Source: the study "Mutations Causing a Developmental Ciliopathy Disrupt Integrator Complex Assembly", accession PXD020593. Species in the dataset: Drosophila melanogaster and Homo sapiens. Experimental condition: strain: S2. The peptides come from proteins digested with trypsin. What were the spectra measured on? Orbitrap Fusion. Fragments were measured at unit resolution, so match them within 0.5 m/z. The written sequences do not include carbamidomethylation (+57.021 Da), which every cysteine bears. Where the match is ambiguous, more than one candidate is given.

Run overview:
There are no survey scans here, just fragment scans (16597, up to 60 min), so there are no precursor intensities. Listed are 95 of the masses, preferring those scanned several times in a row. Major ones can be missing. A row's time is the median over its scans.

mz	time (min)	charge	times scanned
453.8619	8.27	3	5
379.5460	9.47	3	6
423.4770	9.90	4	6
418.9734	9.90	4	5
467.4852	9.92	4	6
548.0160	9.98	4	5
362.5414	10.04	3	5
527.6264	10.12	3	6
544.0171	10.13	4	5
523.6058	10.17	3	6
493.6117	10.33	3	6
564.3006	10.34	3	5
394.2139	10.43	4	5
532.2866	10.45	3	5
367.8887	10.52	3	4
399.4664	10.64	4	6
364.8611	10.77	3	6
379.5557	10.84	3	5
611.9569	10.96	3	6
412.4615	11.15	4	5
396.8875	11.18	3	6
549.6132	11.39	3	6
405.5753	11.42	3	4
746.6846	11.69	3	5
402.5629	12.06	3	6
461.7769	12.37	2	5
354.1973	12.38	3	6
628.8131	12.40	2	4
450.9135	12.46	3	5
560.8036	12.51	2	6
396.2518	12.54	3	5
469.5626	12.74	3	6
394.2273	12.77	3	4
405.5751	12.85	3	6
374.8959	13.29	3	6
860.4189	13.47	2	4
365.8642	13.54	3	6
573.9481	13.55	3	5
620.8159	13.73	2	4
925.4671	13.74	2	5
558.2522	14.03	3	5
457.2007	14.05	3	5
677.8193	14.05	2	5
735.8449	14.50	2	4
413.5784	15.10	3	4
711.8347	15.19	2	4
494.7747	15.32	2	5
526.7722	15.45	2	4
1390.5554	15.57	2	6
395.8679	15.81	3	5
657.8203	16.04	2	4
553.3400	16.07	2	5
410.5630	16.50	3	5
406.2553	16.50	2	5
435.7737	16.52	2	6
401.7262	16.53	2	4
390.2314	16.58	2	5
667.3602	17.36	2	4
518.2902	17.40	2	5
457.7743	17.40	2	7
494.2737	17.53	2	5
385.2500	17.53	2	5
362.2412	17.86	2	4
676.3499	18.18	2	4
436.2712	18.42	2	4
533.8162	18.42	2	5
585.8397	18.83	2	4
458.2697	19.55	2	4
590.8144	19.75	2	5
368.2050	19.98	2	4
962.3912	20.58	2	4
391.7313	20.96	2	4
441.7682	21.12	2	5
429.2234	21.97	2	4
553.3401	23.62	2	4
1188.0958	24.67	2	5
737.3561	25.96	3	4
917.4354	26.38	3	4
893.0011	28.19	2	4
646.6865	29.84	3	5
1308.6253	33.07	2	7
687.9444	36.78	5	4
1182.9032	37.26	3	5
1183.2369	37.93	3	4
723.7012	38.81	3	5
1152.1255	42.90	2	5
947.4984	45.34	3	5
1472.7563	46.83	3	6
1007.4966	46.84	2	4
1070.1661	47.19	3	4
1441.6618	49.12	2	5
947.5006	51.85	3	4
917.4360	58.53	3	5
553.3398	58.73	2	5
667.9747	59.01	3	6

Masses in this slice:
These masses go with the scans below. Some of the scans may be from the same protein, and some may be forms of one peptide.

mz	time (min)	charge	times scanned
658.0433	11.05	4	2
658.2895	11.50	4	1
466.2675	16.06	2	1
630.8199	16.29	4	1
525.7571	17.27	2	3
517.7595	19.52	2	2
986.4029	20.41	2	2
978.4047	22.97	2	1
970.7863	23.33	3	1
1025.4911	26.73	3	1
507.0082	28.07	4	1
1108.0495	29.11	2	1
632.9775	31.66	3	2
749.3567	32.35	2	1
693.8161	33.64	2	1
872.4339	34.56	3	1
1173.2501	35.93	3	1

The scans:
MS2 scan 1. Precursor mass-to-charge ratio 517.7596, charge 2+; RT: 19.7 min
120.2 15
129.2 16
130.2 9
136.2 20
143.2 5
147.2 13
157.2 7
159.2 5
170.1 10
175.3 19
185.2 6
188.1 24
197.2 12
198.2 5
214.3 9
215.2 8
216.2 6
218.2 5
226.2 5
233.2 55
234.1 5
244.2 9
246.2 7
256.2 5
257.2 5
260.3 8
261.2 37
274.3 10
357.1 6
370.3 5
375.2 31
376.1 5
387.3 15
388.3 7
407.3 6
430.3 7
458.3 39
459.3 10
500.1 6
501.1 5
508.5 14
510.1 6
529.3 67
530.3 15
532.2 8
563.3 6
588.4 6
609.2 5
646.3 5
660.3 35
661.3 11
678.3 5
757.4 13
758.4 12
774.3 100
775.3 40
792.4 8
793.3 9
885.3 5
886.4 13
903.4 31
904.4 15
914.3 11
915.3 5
Call: MENMAALVR
Posterior probability: 0.99
Close rivals: n/a
From: Integrator complex subunit 14 (IntS14, Q9VPY0)
Annotation: y7 (774.3); y5 (529.3); a2 (233.2); y7 isotope (775.3); y4 (458.3); b2 (261.2); y6 (660.3); y8 (903.4); b3 (375.2); y1 (175.3); y5 isotope (530.3); y8 isotope (904.4); y3 (387.3); y8-NH3 (886.4); y7-NH3 (757.4); y6 isotope (661.3); y2 (274.3); y4 isotope (459.3); y1-H2O (157.2); b3-H2O (357.1); y3-NH3 (370.3); y2-NH3 (257.2); y2-H2O (256.2); y8-H2O (885.3); b3 isotope (376.1)

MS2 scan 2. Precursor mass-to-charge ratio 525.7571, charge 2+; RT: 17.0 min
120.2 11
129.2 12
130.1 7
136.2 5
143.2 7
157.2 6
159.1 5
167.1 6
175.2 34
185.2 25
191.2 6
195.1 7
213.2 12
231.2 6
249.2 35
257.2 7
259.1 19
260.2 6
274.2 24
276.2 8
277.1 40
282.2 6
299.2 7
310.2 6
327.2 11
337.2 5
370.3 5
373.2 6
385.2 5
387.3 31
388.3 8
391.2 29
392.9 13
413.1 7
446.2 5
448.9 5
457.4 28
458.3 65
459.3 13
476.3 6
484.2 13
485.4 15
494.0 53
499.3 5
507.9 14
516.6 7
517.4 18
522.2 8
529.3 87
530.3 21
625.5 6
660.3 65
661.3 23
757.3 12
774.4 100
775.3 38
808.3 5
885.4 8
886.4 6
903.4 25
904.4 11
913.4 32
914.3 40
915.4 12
Relative to scan 1, the neutral mass is about 16.00 Da heavier. Shared peaks include that scan's y1, y2, y3, y4, y5, y6, y7 and y8. Shifted by that mass: that scan's b2 to 277.1, b3 to 391.2.
Call: M(ox)ENMAALVR
Posterior probability: 0.99
Close rivals: n/a
From: Integrator complex subunit 14 (IntS14, Q9VPY0)
Annotation: y7 (774.4); y5 (529.3); y4 (458.3); y6 (660.3); b2 (277.1); y7 isotope (775.3); a2 (249.2); y1 (175.2); y3 (387.3); b3 (391.2); y8 (903.4); y2 (274.2); y6 isotope (661.3); y5 isotope (530.3); b2-H2O (259.1); y4 isotope (459.3); y7-NH3 (757.3); y8 isotope (904.4); b4 (522.2); y8-H2O (885.4); y3 isotope (388.3); y2-NH3 (257.2); y1-H2O (157.2); b3-H2O (373.2); y3-NH3 (370.3)

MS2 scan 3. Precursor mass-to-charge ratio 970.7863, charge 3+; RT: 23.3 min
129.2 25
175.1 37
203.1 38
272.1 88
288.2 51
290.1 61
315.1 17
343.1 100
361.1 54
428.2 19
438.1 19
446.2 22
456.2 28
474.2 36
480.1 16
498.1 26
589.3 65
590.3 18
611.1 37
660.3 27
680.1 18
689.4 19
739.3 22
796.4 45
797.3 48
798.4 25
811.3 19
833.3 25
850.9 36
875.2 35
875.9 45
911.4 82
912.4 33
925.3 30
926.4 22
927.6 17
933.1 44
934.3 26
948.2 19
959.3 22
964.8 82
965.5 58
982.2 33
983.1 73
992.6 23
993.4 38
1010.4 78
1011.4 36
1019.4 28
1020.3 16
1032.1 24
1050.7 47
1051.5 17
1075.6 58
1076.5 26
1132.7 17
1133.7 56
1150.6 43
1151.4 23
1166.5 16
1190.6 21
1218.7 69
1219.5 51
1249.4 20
Call: ECAHLSLN(deam)GASNDCTLQLQHAATELR
Posterior probability: 0.75
Close rivals: ECAHLSLNGASN(deam)DCTLQLQHAATELR 0.15
The site of the modification is ambiguous.
From: Integrator complex subunit 14 (IntS14, Q9VPY0)
Annotation (first sequence): b3-H2O (343.1); y5 (589.3); b2 (290.1); b3 (361.1); y2 (288.2); y7 (797.3); y19²⁺ (1050.7); y21²⁺ (1150.6); b18²⁺ or y18²⁺ (993.4); y1 (175.1); b5 (611.1); y23³⁺ (850.9); b24³⁺ (875.2); y8 (925.3); y6 (660.3); b4 (498.1); y7 isotope (798.4); b7 (811.3); y5 isotope (590.3); b6-H2O (680.1); b4-H2O (480.1); y10 (1166.5)

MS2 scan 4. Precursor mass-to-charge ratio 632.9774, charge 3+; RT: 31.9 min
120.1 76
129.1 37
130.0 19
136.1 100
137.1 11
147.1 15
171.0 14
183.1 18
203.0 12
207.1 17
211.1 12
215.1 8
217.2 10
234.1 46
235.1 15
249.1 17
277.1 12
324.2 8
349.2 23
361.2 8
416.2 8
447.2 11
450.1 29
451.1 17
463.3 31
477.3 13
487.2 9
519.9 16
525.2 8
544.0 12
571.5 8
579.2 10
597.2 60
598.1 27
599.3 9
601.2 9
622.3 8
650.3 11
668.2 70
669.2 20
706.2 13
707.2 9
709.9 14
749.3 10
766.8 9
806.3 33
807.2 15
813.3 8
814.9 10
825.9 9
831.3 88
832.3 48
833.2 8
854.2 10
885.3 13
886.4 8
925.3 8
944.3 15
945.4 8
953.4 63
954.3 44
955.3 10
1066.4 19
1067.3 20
Call: VGDKWYGFIYAFTDSK
Posterior probability: 0.99
Close rivals: n/a
From: Integrator complex subunit 14 (IntS14, Q9VPY0)
Annotation: immonium Y (136.1); y7 (831.3); immonium F (120.1); y6 (668.2); b8 (953.4); y5 (597.2); y2 (234.1); b8 isotope (954.3); a2 or y1-H2O (129.1); b7 (806.3); y4 (450.1); y5 isotope (598.1); y3 (349.2); y6 isotope (669.2); b9 (1066.4); y1 (147.1); b7 isotope (807.2); y8 (944.3); b8²⁺ (477.3); y5-H2O (579.2); b6 or y12²⁺ (749.3); y8 isotope (945.4); y13²⁺ or y7-H2O (813.3); y7²⁺ (416.2)

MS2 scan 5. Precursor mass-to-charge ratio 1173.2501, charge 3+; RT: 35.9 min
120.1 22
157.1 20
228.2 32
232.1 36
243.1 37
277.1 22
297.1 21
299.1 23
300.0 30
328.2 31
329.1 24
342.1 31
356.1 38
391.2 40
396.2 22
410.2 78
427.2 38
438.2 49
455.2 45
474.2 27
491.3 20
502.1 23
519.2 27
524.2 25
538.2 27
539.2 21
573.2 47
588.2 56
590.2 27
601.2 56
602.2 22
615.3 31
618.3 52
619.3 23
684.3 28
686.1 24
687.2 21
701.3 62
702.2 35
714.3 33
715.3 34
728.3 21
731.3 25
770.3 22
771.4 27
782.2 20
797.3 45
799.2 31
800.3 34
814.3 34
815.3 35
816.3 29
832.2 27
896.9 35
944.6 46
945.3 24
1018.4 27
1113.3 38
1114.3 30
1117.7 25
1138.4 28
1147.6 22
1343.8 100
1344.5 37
Call: VGANLYLTPPNSQGFAPHYDDIEAFVIQVEGR
Posterior probability: 0.90
Close rivals: n/a
From: Bifunctional lysine-specific demethylase and histidyl-hydroxylase NO66 (NO66, Q7K4H4)
Annotation: y24²⁺ (1343.8); y6 (701.3); y5 (588.2); b6 (618.3); b5-NH3 (438.2); y16²⁺ (944.6); b5 (455.2); y2 (232.1); y6 isotope (702.2); y7 (800.3); b8-H2O (814.3); b7-NH3 (714.3); b3 or b5²⁺ (228.2); b4 (342.1); y6-NH3 (684.3); a6 (590.2); y8²⁺ (474.2); y9 (1018.4); b7 (731.3); b6 isotope (619.3); y10 (1147.6); immonium F (120.1); b2 or y1-H2O (157.1)

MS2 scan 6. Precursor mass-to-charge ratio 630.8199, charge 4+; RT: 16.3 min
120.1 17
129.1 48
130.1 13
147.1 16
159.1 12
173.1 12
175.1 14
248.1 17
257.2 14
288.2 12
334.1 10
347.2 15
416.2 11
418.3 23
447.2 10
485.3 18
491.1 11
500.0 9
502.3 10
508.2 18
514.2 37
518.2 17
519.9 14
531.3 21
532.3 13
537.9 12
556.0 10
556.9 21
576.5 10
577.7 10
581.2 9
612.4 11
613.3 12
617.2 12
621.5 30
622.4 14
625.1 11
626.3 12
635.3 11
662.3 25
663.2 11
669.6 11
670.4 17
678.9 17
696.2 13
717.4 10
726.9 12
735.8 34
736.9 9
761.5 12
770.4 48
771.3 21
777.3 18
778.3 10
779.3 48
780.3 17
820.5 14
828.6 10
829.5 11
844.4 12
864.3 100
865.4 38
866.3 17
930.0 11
Call: KKPNLDKESNDSNSVSDMLAVTK
Posterior probability: 0.99
Close rivals: n/a
From: Bifunctional lysine-specific demethylase and histidyl-hydroxylase NO66 (NO66, Q7K4H4)
Annotation: y8 (864.3); b2²⁺ or y1-H2O (129.1); b14-H2O²⁺ (770.4); b14²⁺ (779.3); y8 isotope (865.4); b13²⁺ (735.8); y6 (662.3); y4 (418.3); y5 (531.3); y7 (777.3); y2 (248.1); b12²⁺ (678.9); y1 (147.1); y3 (347.2); b2 (257.2); b11²⁺ (635.3); y6 isotope (663.2); b17²⁺ (930.0); y7 isotope (778.3)

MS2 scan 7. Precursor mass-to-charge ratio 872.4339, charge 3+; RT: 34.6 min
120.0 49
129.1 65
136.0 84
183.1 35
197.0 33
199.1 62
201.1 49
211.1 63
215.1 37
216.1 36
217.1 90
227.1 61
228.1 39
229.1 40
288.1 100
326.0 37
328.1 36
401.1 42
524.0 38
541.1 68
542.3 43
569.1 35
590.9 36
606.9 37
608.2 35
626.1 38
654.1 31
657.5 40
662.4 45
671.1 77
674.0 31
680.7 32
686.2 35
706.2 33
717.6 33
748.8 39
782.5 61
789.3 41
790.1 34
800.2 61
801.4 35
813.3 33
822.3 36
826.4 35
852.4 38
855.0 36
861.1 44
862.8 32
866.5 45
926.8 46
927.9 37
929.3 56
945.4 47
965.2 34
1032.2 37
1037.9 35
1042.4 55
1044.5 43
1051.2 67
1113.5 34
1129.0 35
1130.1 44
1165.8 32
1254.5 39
Call: SEALDGIDYSKIPLALEEGFEYR
Posterior probability: 0.99
Close rivals: n/a
From: Regulatory protein zeste (apt-RB, D3DMD0)
Annotation: b3 (288.1); b2 (217.1); immonium Y (136.0); y5 (671.1); y6 (800.2); y7 (929.3); y8 (1042.4); immonium F (120.0); y11²⁺ (662.4); precursor-H2O³⁺ (866.5); b4 (401.1); y14²⁺ (826.4); b7 (686.2); y9 (1113.5)

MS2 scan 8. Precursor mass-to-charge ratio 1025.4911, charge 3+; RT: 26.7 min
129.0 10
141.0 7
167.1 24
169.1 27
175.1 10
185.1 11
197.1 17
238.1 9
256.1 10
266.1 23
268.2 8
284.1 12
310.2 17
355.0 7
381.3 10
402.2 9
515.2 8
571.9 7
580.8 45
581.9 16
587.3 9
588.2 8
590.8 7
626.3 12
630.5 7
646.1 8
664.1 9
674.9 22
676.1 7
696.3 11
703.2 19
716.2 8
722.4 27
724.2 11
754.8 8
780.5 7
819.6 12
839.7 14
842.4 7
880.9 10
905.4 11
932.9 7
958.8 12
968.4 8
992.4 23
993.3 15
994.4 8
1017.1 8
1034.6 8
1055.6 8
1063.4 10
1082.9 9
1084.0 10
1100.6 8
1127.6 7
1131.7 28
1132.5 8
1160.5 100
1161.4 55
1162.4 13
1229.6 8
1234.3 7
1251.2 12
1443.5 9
Call: TSSGSMLGSEDQAPVLAPSVPASSDSQALER
Posterior probability: 0.90
Close rivals: n/a
From: Regulatory protein zeste (apt-RB, D3DMD0)
Annotation: y11 (1160.5); y11 isotope (1161.4); y11²⁺ (580.8); y14²⁺ (722.4); b4²⁺ (167.1); y9 (992.4); b14²⁺ (674.9); y6 (703.2); y9 isotope (993.3); b13²⁺ (626.3); b13 (1251.2); b15²⁺ (724.2); y8 (905.4); y10 (1063.4); y1 (175.1); b7 (664.1); y14 (1443.5); b5-H2O (402.2); b7-H2O (646.1); b13-NH3 (1234.3); y12²⁺ (630.5); b12²⁺ (590.8)

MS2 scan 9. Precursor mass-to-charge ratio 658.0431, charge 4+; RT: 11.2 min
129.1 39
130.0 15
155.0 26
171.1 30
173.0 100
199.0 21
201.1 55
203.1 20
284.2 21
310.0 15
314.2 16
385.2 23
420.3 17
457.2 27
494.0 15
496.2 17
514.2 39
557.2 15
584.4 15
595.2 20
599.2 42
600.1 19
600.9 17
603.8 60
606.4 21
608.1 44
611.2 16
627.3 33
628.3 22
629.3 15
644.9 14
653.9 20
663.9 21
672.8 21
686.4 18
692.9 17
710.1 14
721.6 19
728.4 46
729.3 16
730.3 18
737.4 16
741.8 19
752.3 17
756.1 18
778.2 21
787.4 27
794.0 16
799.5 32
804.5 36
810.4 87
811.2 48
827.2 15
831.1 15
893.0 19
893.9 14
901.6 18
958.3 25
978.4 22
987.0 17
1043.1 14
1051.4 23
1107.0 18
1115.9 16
Call: AEPTEEGNNNNDEKETETIETHK
Posterior probability: 0.99
Close rivals: n/a
From: Bifunctional lysine-specific demethylase and histidyl-hydroxylase NO66 (NO66, Q7K4H4)
Annotation: a2 (173.0); y21³⁺ (810.4); b2 (201.1); y6 (728.4); y4 (514.2); y1-H2O (129.1); y5 (627.3); y13²⁺ (787.4); y16²⁺ or y8 (958.3); y3 (385.2); y18²⁺ (1051.4); y20³⁺ or y13-H2O²⁺ (778.2); y11²⁺ (672.8); y2 (284.2); y15²⁺ (901.6); y12²⁺ (730.3); y4-H2O (496.2); y17²⁺ (987.0); y19²⁺ (1115.9); y6 isotope (729.3); y5²⁺ (314.2)

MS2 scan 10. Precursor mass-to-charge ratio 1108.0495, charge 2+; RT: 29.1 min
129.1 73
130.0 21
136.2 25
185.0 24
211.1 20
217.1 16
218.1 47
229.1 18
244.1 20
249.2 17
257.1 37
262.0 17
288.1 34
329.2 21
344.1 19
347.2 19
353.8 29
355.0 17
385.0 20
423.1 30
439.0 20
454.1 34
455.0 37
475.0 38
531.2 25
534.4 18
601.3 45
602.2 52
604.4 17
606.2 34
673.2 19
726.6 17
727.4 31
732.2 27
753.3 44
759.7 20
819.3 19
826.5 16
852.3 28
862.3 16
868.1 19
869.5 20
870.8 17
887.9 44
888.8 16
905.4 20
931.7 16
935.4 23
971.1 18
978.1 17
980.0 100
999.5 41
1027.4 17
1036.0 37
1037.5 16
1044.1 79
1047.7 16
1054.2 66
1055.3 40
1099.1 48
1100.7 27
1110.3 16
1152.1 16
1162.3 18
Call: KKPSPFTFEVWDFMQEAK
Posterior probability: 0.99
Close rivals: n/a
From: Regulatory protein zeste (apt-RB, D3DMD0)
Annotation: y16²⁺ (980.0); y17²⁺ (1044.1); y1-H2O (129.1); y8 (1054.2); precursor-H2O²⁺ (1099.1); y2 (218.1); y14²⁺ (887.9); y6 (753.3); b16²⁺ (999.5); y8 isotope (1055.3); y4 (475.0); b2 (257.1); y5 (606.2); b4-H2O (423.1); a8 (905.4); y3 (347.2); a2 (229.1); b14²⁺ (870.8)

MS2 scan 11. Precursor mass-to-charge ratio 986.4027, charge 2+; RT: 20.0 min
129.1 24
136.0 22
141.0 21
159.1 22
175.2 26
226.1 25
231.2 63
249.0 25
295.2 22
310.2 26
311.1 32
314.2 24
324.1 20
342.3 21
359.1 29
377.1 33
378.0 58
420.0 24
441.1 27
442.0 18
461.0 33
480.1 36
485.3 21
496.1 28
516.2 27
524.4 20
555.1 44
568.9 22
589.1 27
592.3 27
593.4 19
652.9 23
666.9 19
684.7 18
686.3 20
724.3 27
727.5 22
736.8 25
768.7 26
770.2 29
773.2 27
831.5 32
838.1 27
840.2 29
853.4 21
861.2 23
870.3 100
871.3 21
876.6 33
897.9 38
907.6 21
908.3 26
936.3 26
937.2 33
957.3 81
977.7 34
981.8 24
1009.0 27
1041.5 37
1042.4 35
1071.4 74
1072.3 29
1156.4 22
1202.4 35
Call: TEM(ox)TQYMNSPSMNMYK
Posterior probability: 0.99
Close rivals: n/a
From: Regulatory protein zeste (apt-RB, D3DMD0)
Annotation: y7 (870.3); y8 (957.3); y9 (1071.4); b2 (231.2); b3 (378.0); y4 (555.1); y10 (1202.4); precursor-H2O²⁺ (977.7); b4-H2O (461.0); y9 isotope (1072.3); b6 (770.2); b5-H2O (589.1); y6 (773.2); y3 (441.1); y2 (310.2); y1-H2O (129.1); immonium Y (136.0); y7 isotope (871.3); y5 (686.3)

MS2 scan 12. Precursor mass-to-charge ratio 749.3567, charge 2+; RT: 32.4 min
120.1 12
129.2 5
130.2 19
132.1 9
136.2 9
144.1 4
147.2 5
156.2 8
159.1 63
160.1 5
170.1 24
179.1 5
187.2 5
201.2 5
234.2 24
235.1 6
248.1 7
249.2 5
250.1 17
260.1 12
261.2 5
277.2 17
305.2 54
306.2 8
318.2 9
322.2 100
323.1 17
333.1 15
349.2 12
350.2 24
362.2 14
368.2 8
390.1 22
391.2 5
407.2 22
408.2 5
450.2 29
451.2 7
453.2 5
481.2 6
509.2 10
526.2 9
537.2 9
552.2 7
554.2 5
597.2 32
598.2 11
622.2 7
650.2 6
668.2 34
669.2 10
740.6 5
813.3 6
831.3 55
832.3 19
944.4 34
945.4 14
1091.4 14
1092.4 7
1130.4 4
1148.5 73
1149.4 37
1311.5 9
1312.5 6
Relative to scan 4, this peptide measures about 399.21 Da lighter. Recurring here: that scan's y1, y2, y3, y4, y5, y6, y7 and y8. Shifted by that mass: that scan's b7 to 407.2 (b3 here), b8 to 554.2 (b4 here).
Call: WYGFIYAFTDSK
Posterior probability: 0.99
Close rivals: n/a
From: Integrator complex subunit 14 (IntS14, Q9VPY0)
Annotation: a2 (322.2); y10 (1148.5); y7 (831.3); y6 (668.2); y8 (944.4); y5 (597.2); y4 (450.2); b2 (350.2); y2 (234.2); b3 (407.2); y7 isotope (832.3); y8 isotope (945.4); y9 (1091.4); y3 (349.2); immonium F (120.1); y5 isotope (598.2); y6 isotope (669.2); immonium Y (136.2); a4 (526.2); y11 (1311.5); b4-NH3 or y9-H2O²⁺ (537.2); y9 isotope (1092.4); y4 isotope (451.2); y11 isotope (1312.5); y1-H2O (129.2); y1 (147.2); b4 (554.2); b3 isotope (408.2); y10-H2O (1130.4)

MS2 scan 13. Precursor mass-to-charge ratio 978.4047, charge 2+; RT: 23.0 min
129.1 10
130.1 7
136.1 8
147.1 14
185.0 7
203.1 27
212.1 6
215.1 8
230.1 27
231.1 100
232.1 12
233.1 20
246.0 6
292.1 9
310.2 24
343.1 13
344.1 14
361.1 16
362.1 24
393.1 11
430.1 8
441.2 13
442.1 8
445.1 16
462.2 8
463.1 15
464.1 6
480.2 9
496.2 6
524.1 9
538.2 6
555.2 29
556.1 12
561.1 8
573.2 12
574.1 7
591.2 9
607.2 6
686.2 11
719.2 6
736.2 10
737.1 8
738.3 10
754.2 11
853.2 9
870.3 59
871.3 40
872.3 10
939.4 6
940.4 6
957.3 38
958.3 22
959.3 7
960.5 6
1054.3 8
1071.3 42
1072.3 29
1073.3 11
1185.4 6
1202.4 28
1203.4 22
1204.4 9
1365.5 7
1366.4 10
Relative to scan 11, the neutral mass is about 16.00 Da lighter. Recurring here: scan 11's y2, y3, y4, y5, y7, y8, y9 and y10. Shifted by that mass: that scan's b3 to 362.1, b6 to 754.2.
Call: TEMTQYMNSPSMNMYK
Posterior probability: 0.99
Close rivals: n/a
From: Regulatory protein zeste (apt-RB, D3DMD0)
Annotation: b2 (231.1); y7 (870.3); y9 (1071.3); y7 isotope (871.3); y8 (957.3); y4 (555.2); y9 isotope (1072.3); y10 (1202.4); a2 (203.1); y2 (310.2); b3 (362.1); y10 isotope (1203.4); y8 isotope (958.3); b4-H2O (445.1); b4 (463.1); b3-H2O (344.1); y1 (147.1); y3 (441.2); b5-H2O (573.2); y4 isotope (556.1); b6 (754.2); y5 (686.2); y1-H2O (129.1); b6-H2O (736.2); y12-H2O²⁺ (738.3); b5 (591.2); y7-NH3 (853.2); y2-H2O (292.1); y9-NH3 (1054.3); immonium Y (136.1); y11 (1365.5); y4-NH3 (538.2); y10-NH3 (1185.4); y8-NH3 (940.4); y8-H2O (939.4)

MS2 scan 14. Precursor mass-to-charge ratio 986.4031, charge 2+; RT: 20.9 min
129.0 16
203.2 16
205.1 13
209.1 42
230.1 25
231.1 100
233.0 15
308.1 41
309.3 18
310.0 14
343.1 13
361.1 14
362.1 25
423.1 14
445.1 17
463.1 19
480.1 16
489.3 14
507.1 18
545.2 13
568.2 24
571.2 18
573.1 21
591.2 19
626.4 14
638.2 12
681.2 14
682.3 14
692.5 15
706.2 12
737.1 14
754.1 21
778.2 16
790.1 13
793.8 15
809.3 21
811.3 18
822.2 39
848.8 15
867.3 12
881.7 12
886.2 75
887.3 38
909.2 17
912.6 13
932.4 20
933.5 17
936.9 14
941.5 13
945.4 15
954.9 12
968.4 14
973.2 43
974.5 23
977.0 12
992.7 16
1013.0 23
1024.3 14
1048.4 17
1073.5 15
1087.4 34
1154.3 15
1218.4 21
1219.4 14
Compared with scan 13, this peptide measures about 16.00 Da heavier. Shared peaks include scan 13's b2, b3, b4, b5, b6 and y2. Shifted by that mass: scan 13's y4 to 571.2, y7 to 886.2, y8 to 973.2, y9 to 1087.4, y10 to 1218.4.
Call: TEMTQYMNSPSMNM(ox)YK
Posterior probability: 0.85
Close rivals: TEMTQYMNSPSM(ox)NMYK 0.10
The site of the modification is ambiguous.
From: Regulatory protein zeste (apt-RB, D3DMD0)
Annotation (first sequence): b2 (231.1); y7 (886.2); y8 (973.2); y7 isotope (887.3); y9 (1087.4); b3 (362.1); b6 (754.1); b5-H2O (573.1); y10 (1218.4); b4 (463.1); b5 (591.2); y4 (571.2); b4-H2O (445.1); a2 (203.2); y1-H2O (129.0); y2 (310.0); b6-NH3 (737.1); y10 isotope (1219.4); b7-H2O (867.3)

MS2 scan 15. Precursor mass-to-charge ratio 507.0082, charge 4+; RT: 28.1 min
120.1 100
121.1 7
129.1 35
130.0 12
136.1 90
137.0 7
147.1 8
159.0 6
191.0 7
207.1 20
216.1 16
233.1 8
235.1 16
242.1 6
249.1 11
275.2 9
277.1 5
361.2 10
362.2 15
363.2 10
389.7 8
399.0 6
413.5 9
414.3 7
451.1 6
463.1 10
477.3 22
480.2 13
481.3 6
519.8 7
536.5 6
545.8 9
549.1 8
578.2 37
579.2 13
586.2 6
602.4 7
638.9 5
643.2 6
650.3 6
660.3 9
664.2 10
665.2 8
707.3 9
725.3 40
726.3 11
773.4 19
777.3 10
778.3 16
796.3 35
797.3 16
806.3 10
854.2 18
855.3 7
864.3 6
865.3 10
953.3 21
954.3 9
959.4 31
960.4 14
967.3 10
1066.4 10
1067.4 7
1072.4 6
Compared with scan 4, this peptide measures about 128.09 Da heavier. Recurring here: scan 4's b7, b8, b9 and y1. Moved by the same mass: that scan's y2 to 362.2 (y3 here), y4 to 578.2 (y5 here), y5 to 725.3 (y6 here), y6 to 796.3 (y7 here), y7 to 959.4 (y8 here).
Call: VGDKWYGFIYAFTDSKK
Posterior probability: 0.99
Close rivals: n/a
From: Integrator complex subunit 14 (IntS14, Q9VPY0)
Annotation: immonium F (120.1); immonium Y (136.1); y6 (725.3); y5 (578.2); a2 or y1-H2O (129.1); y7 (796.3); y8 (959.4); y4 or b8²⁺ (477.3); b8 (953.3); y7-H2O or a7 (778.3); y7 isotope (797.3); y3 (362.2); y8 isotope (960.4); y8²⁺ (480.2); y5 isotope (579.2); y6 isotope (726.3); b9 (1066.4); b7 (806.3); b8 isotope (954.3); y2 (275.2); y6-H2O (707.3); y1 (147.1); b9 isotope (1067.4); immonium W (159.0); b5 (586.2); y9 (1072.4); y11²⁺ (638.9)

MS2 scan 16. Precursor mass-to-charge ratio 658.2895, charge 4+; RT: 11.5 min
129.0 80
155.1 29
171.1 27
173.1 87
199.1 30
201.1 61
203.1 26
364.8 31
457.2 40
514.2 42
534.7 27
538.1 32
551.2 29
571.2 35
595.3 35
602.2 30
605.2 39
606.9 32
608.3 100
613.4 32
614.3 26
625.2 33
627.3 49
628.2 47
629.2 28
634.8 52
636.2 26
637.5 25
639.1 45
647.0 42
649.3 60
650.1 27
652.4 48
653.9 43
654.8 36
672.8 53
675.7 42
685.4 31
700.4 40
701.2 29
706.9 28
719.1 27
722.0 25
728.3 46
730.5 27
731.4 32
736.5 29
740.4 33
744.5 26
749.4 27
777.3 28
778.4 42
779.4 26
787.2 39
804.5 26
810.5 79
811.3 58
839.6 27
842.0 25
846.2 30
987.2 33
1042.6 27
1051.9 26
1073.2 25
Call: AEPTEEGN(deam)NNNDEKETETIETHK
Posterior probability: 0.35
Close rivals: AEPTEEGNNN(deam)NDEKETETIETHK 0.30; AEPTEEGNN(deam)NNDEKETETIETHK 0.25; AEPTEEGNNNN(deam)DEKETETIETHK 0.05
The site of the modification is ambiguous.
From: Bifunctional lysine-specific demethylase and histidyl-hydroxylase NO66 (NO66, Q7K4H4)
Annotation (first sequence): a2 (173.1); y1-H2O (129.0); b2 (201.1); y11²⁺ (672.8); b12-H2O²⁺ (634.8); y5 (627.3); y6 (728.3); precursor-H2O⁴⁺ (653.9); y4 (514.2); y13²⁺ (787.2); y17²⁺ (987.2); y12²⁺ (730.5); y18²⁺ (1051.9)

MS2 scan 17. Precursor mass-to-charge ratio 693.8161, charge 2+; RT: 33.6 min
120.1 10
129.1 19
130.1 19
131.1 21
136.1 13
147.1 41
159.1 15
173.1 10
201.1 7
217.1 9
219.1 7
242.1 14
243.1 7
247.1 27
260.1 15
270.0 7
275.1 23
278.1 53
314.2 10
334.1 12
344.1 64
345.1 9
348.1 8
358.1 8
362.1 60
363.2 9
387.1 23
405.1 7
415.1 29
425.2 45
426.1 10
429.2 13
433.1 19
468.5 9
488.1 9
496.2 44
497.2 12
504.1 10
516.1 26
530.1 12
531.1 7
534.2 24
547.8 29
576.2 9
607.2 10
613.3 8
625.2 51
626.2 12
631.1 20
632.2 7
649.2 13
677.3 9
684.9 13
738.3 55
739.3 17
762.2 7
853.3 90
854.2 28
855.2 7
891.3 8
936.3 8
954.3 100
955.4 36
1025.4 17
Call: (pyro)-QYSATDLEAFMK
Posterior probability: 0.99
Close rivals: n/a
From: Regulatory protein zeste (apt-RB, D3DMD0)
Annotation: y8 (954.3); y7 (853.3); b3-H2O (344.1); b3 (362.1); y6 (738.3); y2 (278.1); y5 (625.2); y3 (425.2); y4 (496.2); y1 (147.1); y8 isotope (955.4); b4-H2O (415.1); y7 isotope (854.2); a2 (247.1); b5-H2O (516.1); b5 (534.2); b2 (275.1); b6-H2O (631.1); y1-H2O (129.1); b4 (433.1); y6 isotope (739.3); y9 (1025.4); y2-H2O (260.1); b6 (649.2); precursor-H2O²⁺ (684.9); immonium Y (136.1); y5 isotope (626.2); a3 (334.1); y4 isotope (497.2); y3 isotope (426.1); immonium F (120.1); b3 isotope (363.2); b8 (891.3); a4 (405.1); b7 (762.2)

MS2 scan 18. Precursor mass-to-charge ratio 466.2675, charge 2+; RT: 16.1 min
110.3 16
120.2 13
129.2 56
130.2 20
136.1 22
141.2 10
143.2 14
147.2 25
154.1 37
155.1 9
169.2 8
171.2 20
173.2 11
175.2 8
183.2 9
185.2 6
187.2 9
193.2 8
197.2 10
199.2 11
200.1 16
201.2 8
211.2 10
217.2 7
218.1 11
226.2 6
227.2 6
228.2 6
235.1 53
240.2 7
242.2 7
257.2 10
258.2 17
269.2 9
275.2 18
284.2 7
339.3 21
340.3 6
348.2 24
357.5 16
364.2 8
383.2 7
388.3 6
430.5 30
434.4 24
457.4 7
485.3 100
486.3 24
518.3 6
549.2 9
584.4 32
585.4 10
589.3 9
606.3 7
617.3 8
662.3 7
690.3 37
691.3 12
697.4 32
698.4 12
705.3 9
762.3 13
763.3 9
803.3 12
Call: SM(ox)IVPLQK
Posterior probability: 0.99
Close rivals: n/a
From: Integrator complex subunit 14 (IntS14, Q9VPY0)
Annotation: y4 (485.3); y1-H2O (129.2); b2 (235.1); y5 (584.4); y6 (697.4); y1 (147.2); y4 isotope (486.3); b3 (348.2); y2 (275.2); y6 isotope (698.4); y2-H2O (257.2); y5 isotope (585.4); b2-H2O (217.2); precursor-H2O²⁺ (457.4); y3 (388.3)

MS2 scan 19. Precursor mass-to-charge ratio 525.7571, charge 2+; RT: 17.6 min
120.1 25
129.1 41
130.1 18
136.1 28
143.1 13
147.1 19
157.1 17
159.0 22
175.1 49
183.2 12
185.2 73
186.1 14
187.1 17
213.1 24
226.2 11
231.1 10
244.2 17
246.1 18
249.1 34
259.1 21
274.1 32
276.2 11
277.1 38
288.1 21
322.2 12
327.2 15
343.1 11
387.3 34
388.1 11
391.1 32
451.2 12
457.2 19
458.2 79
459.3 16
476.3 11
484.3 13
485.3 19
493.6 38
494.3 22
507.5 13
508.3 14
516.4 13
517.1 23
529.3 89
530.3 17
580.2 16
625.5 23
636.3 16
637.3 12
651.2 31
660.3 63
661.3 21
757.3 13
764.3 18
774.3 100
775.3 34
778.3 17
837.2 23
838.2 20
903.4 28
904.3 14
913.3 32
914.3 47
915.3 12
Same precursor as scan 2. The peaks in common include scan 2's y1, y2, y3, y4, y5, y6, y7 and y8.
Call: M(ox)ENMAALVR
Posterior probability: 0.99
Close rivals: n/a
From: Integrator complex subunit 14 (IntS14, Q9VPY0)
Annotation: y7 (774.3); y5 (529.3); y4 (458.2); y6 (660.3); y1 (175.1); b2 (277.1); y7 isotope (775.3); a2 (249.1); y3 (387.3); y2 (274.1); b3 (391.1); y8 (903.4); a1 (120.1); b2-H2O (259.1); y6 isotope (661.3); y5 isotope (530.3); y1-H2O (157.1); y4 isotope (459.3); y8 isotope (904.3); y3 isotope (388.1)

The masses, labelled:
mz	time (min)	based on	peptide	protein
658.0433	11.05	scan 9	AEPTEEGNNNNDEKETETIETHK	NO66
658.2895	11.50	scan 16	AEPTEEGN(deam)NNNDEKETETIETHK (site uncertain)	NO66
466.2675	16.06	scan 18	SM(ox)IVPLQK	IntS14
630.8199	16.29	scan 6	KKPNLDKESNDSNSVSDMLAVTK	NO66
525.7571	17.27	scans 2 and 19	M(ox)ENMAALVR	IntS14
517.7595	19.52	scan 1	MENMAALVR	IntS14
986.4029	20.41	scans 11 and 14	TEM(ox)TQYMNSPSMNMYK	apt-RB
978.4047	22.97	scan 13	TEMTQYMNSPSMNMYK	apt-RB
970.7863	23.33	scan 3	ECAHLSLN(deam)GASNDCTLQLQHAATELR (site uncertain)	IntS14
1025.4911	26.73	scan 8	TSSGSMLGSEDQAPVLAPSVPASSDSQALER	apt-RB
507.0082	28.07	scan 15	VGDKWYGFIYAFTDSKK	IntS14
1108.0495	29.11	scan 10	KKPSPFTFEVWDFMQEAK	apt-RB
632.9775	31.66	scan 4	VGDKWYGFIYAFTDSK	IntS14
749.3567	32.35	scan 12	WYGFIYAFTDSK	IntS14
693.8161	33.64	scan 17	(pyro)-QYSATDLEAFMK	apt-RB
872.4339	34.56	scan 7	SEALDGIDYSKIPLALEEGFEYR	apt-RB
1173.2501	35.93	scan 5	VGANLYLTPPNSQGFAPHYDDIEAFVIQVEGR	NO66

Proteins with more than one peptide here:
- Scans 1, 2, 3, 4, 12, 15, 18 and 19: 6 peptides of Integrator complex subunit 14 (IntS14, Q9VPY0). These scans cover residues 389-414, 526-551 and 560-567 of its 587 residues.
- Scans 5, 6, 9 and 16: 3 peptides of Bifunctional lysine-specific demethylase and histidyl-hydroxylase NO66 (NO66, Q7K4H4). These scans cover residues 31-53, 184-206 and 334-365 of its 653 residues.
- Scans 7, 8, 10, 11, 13, 14 and 17: 5 peptides of Regulatory protein zeste (apt-RB, D3DMD0). These scans cover residues 45-56, 76-91, 188-205, 210-232 and 409-439 of its 523 residues.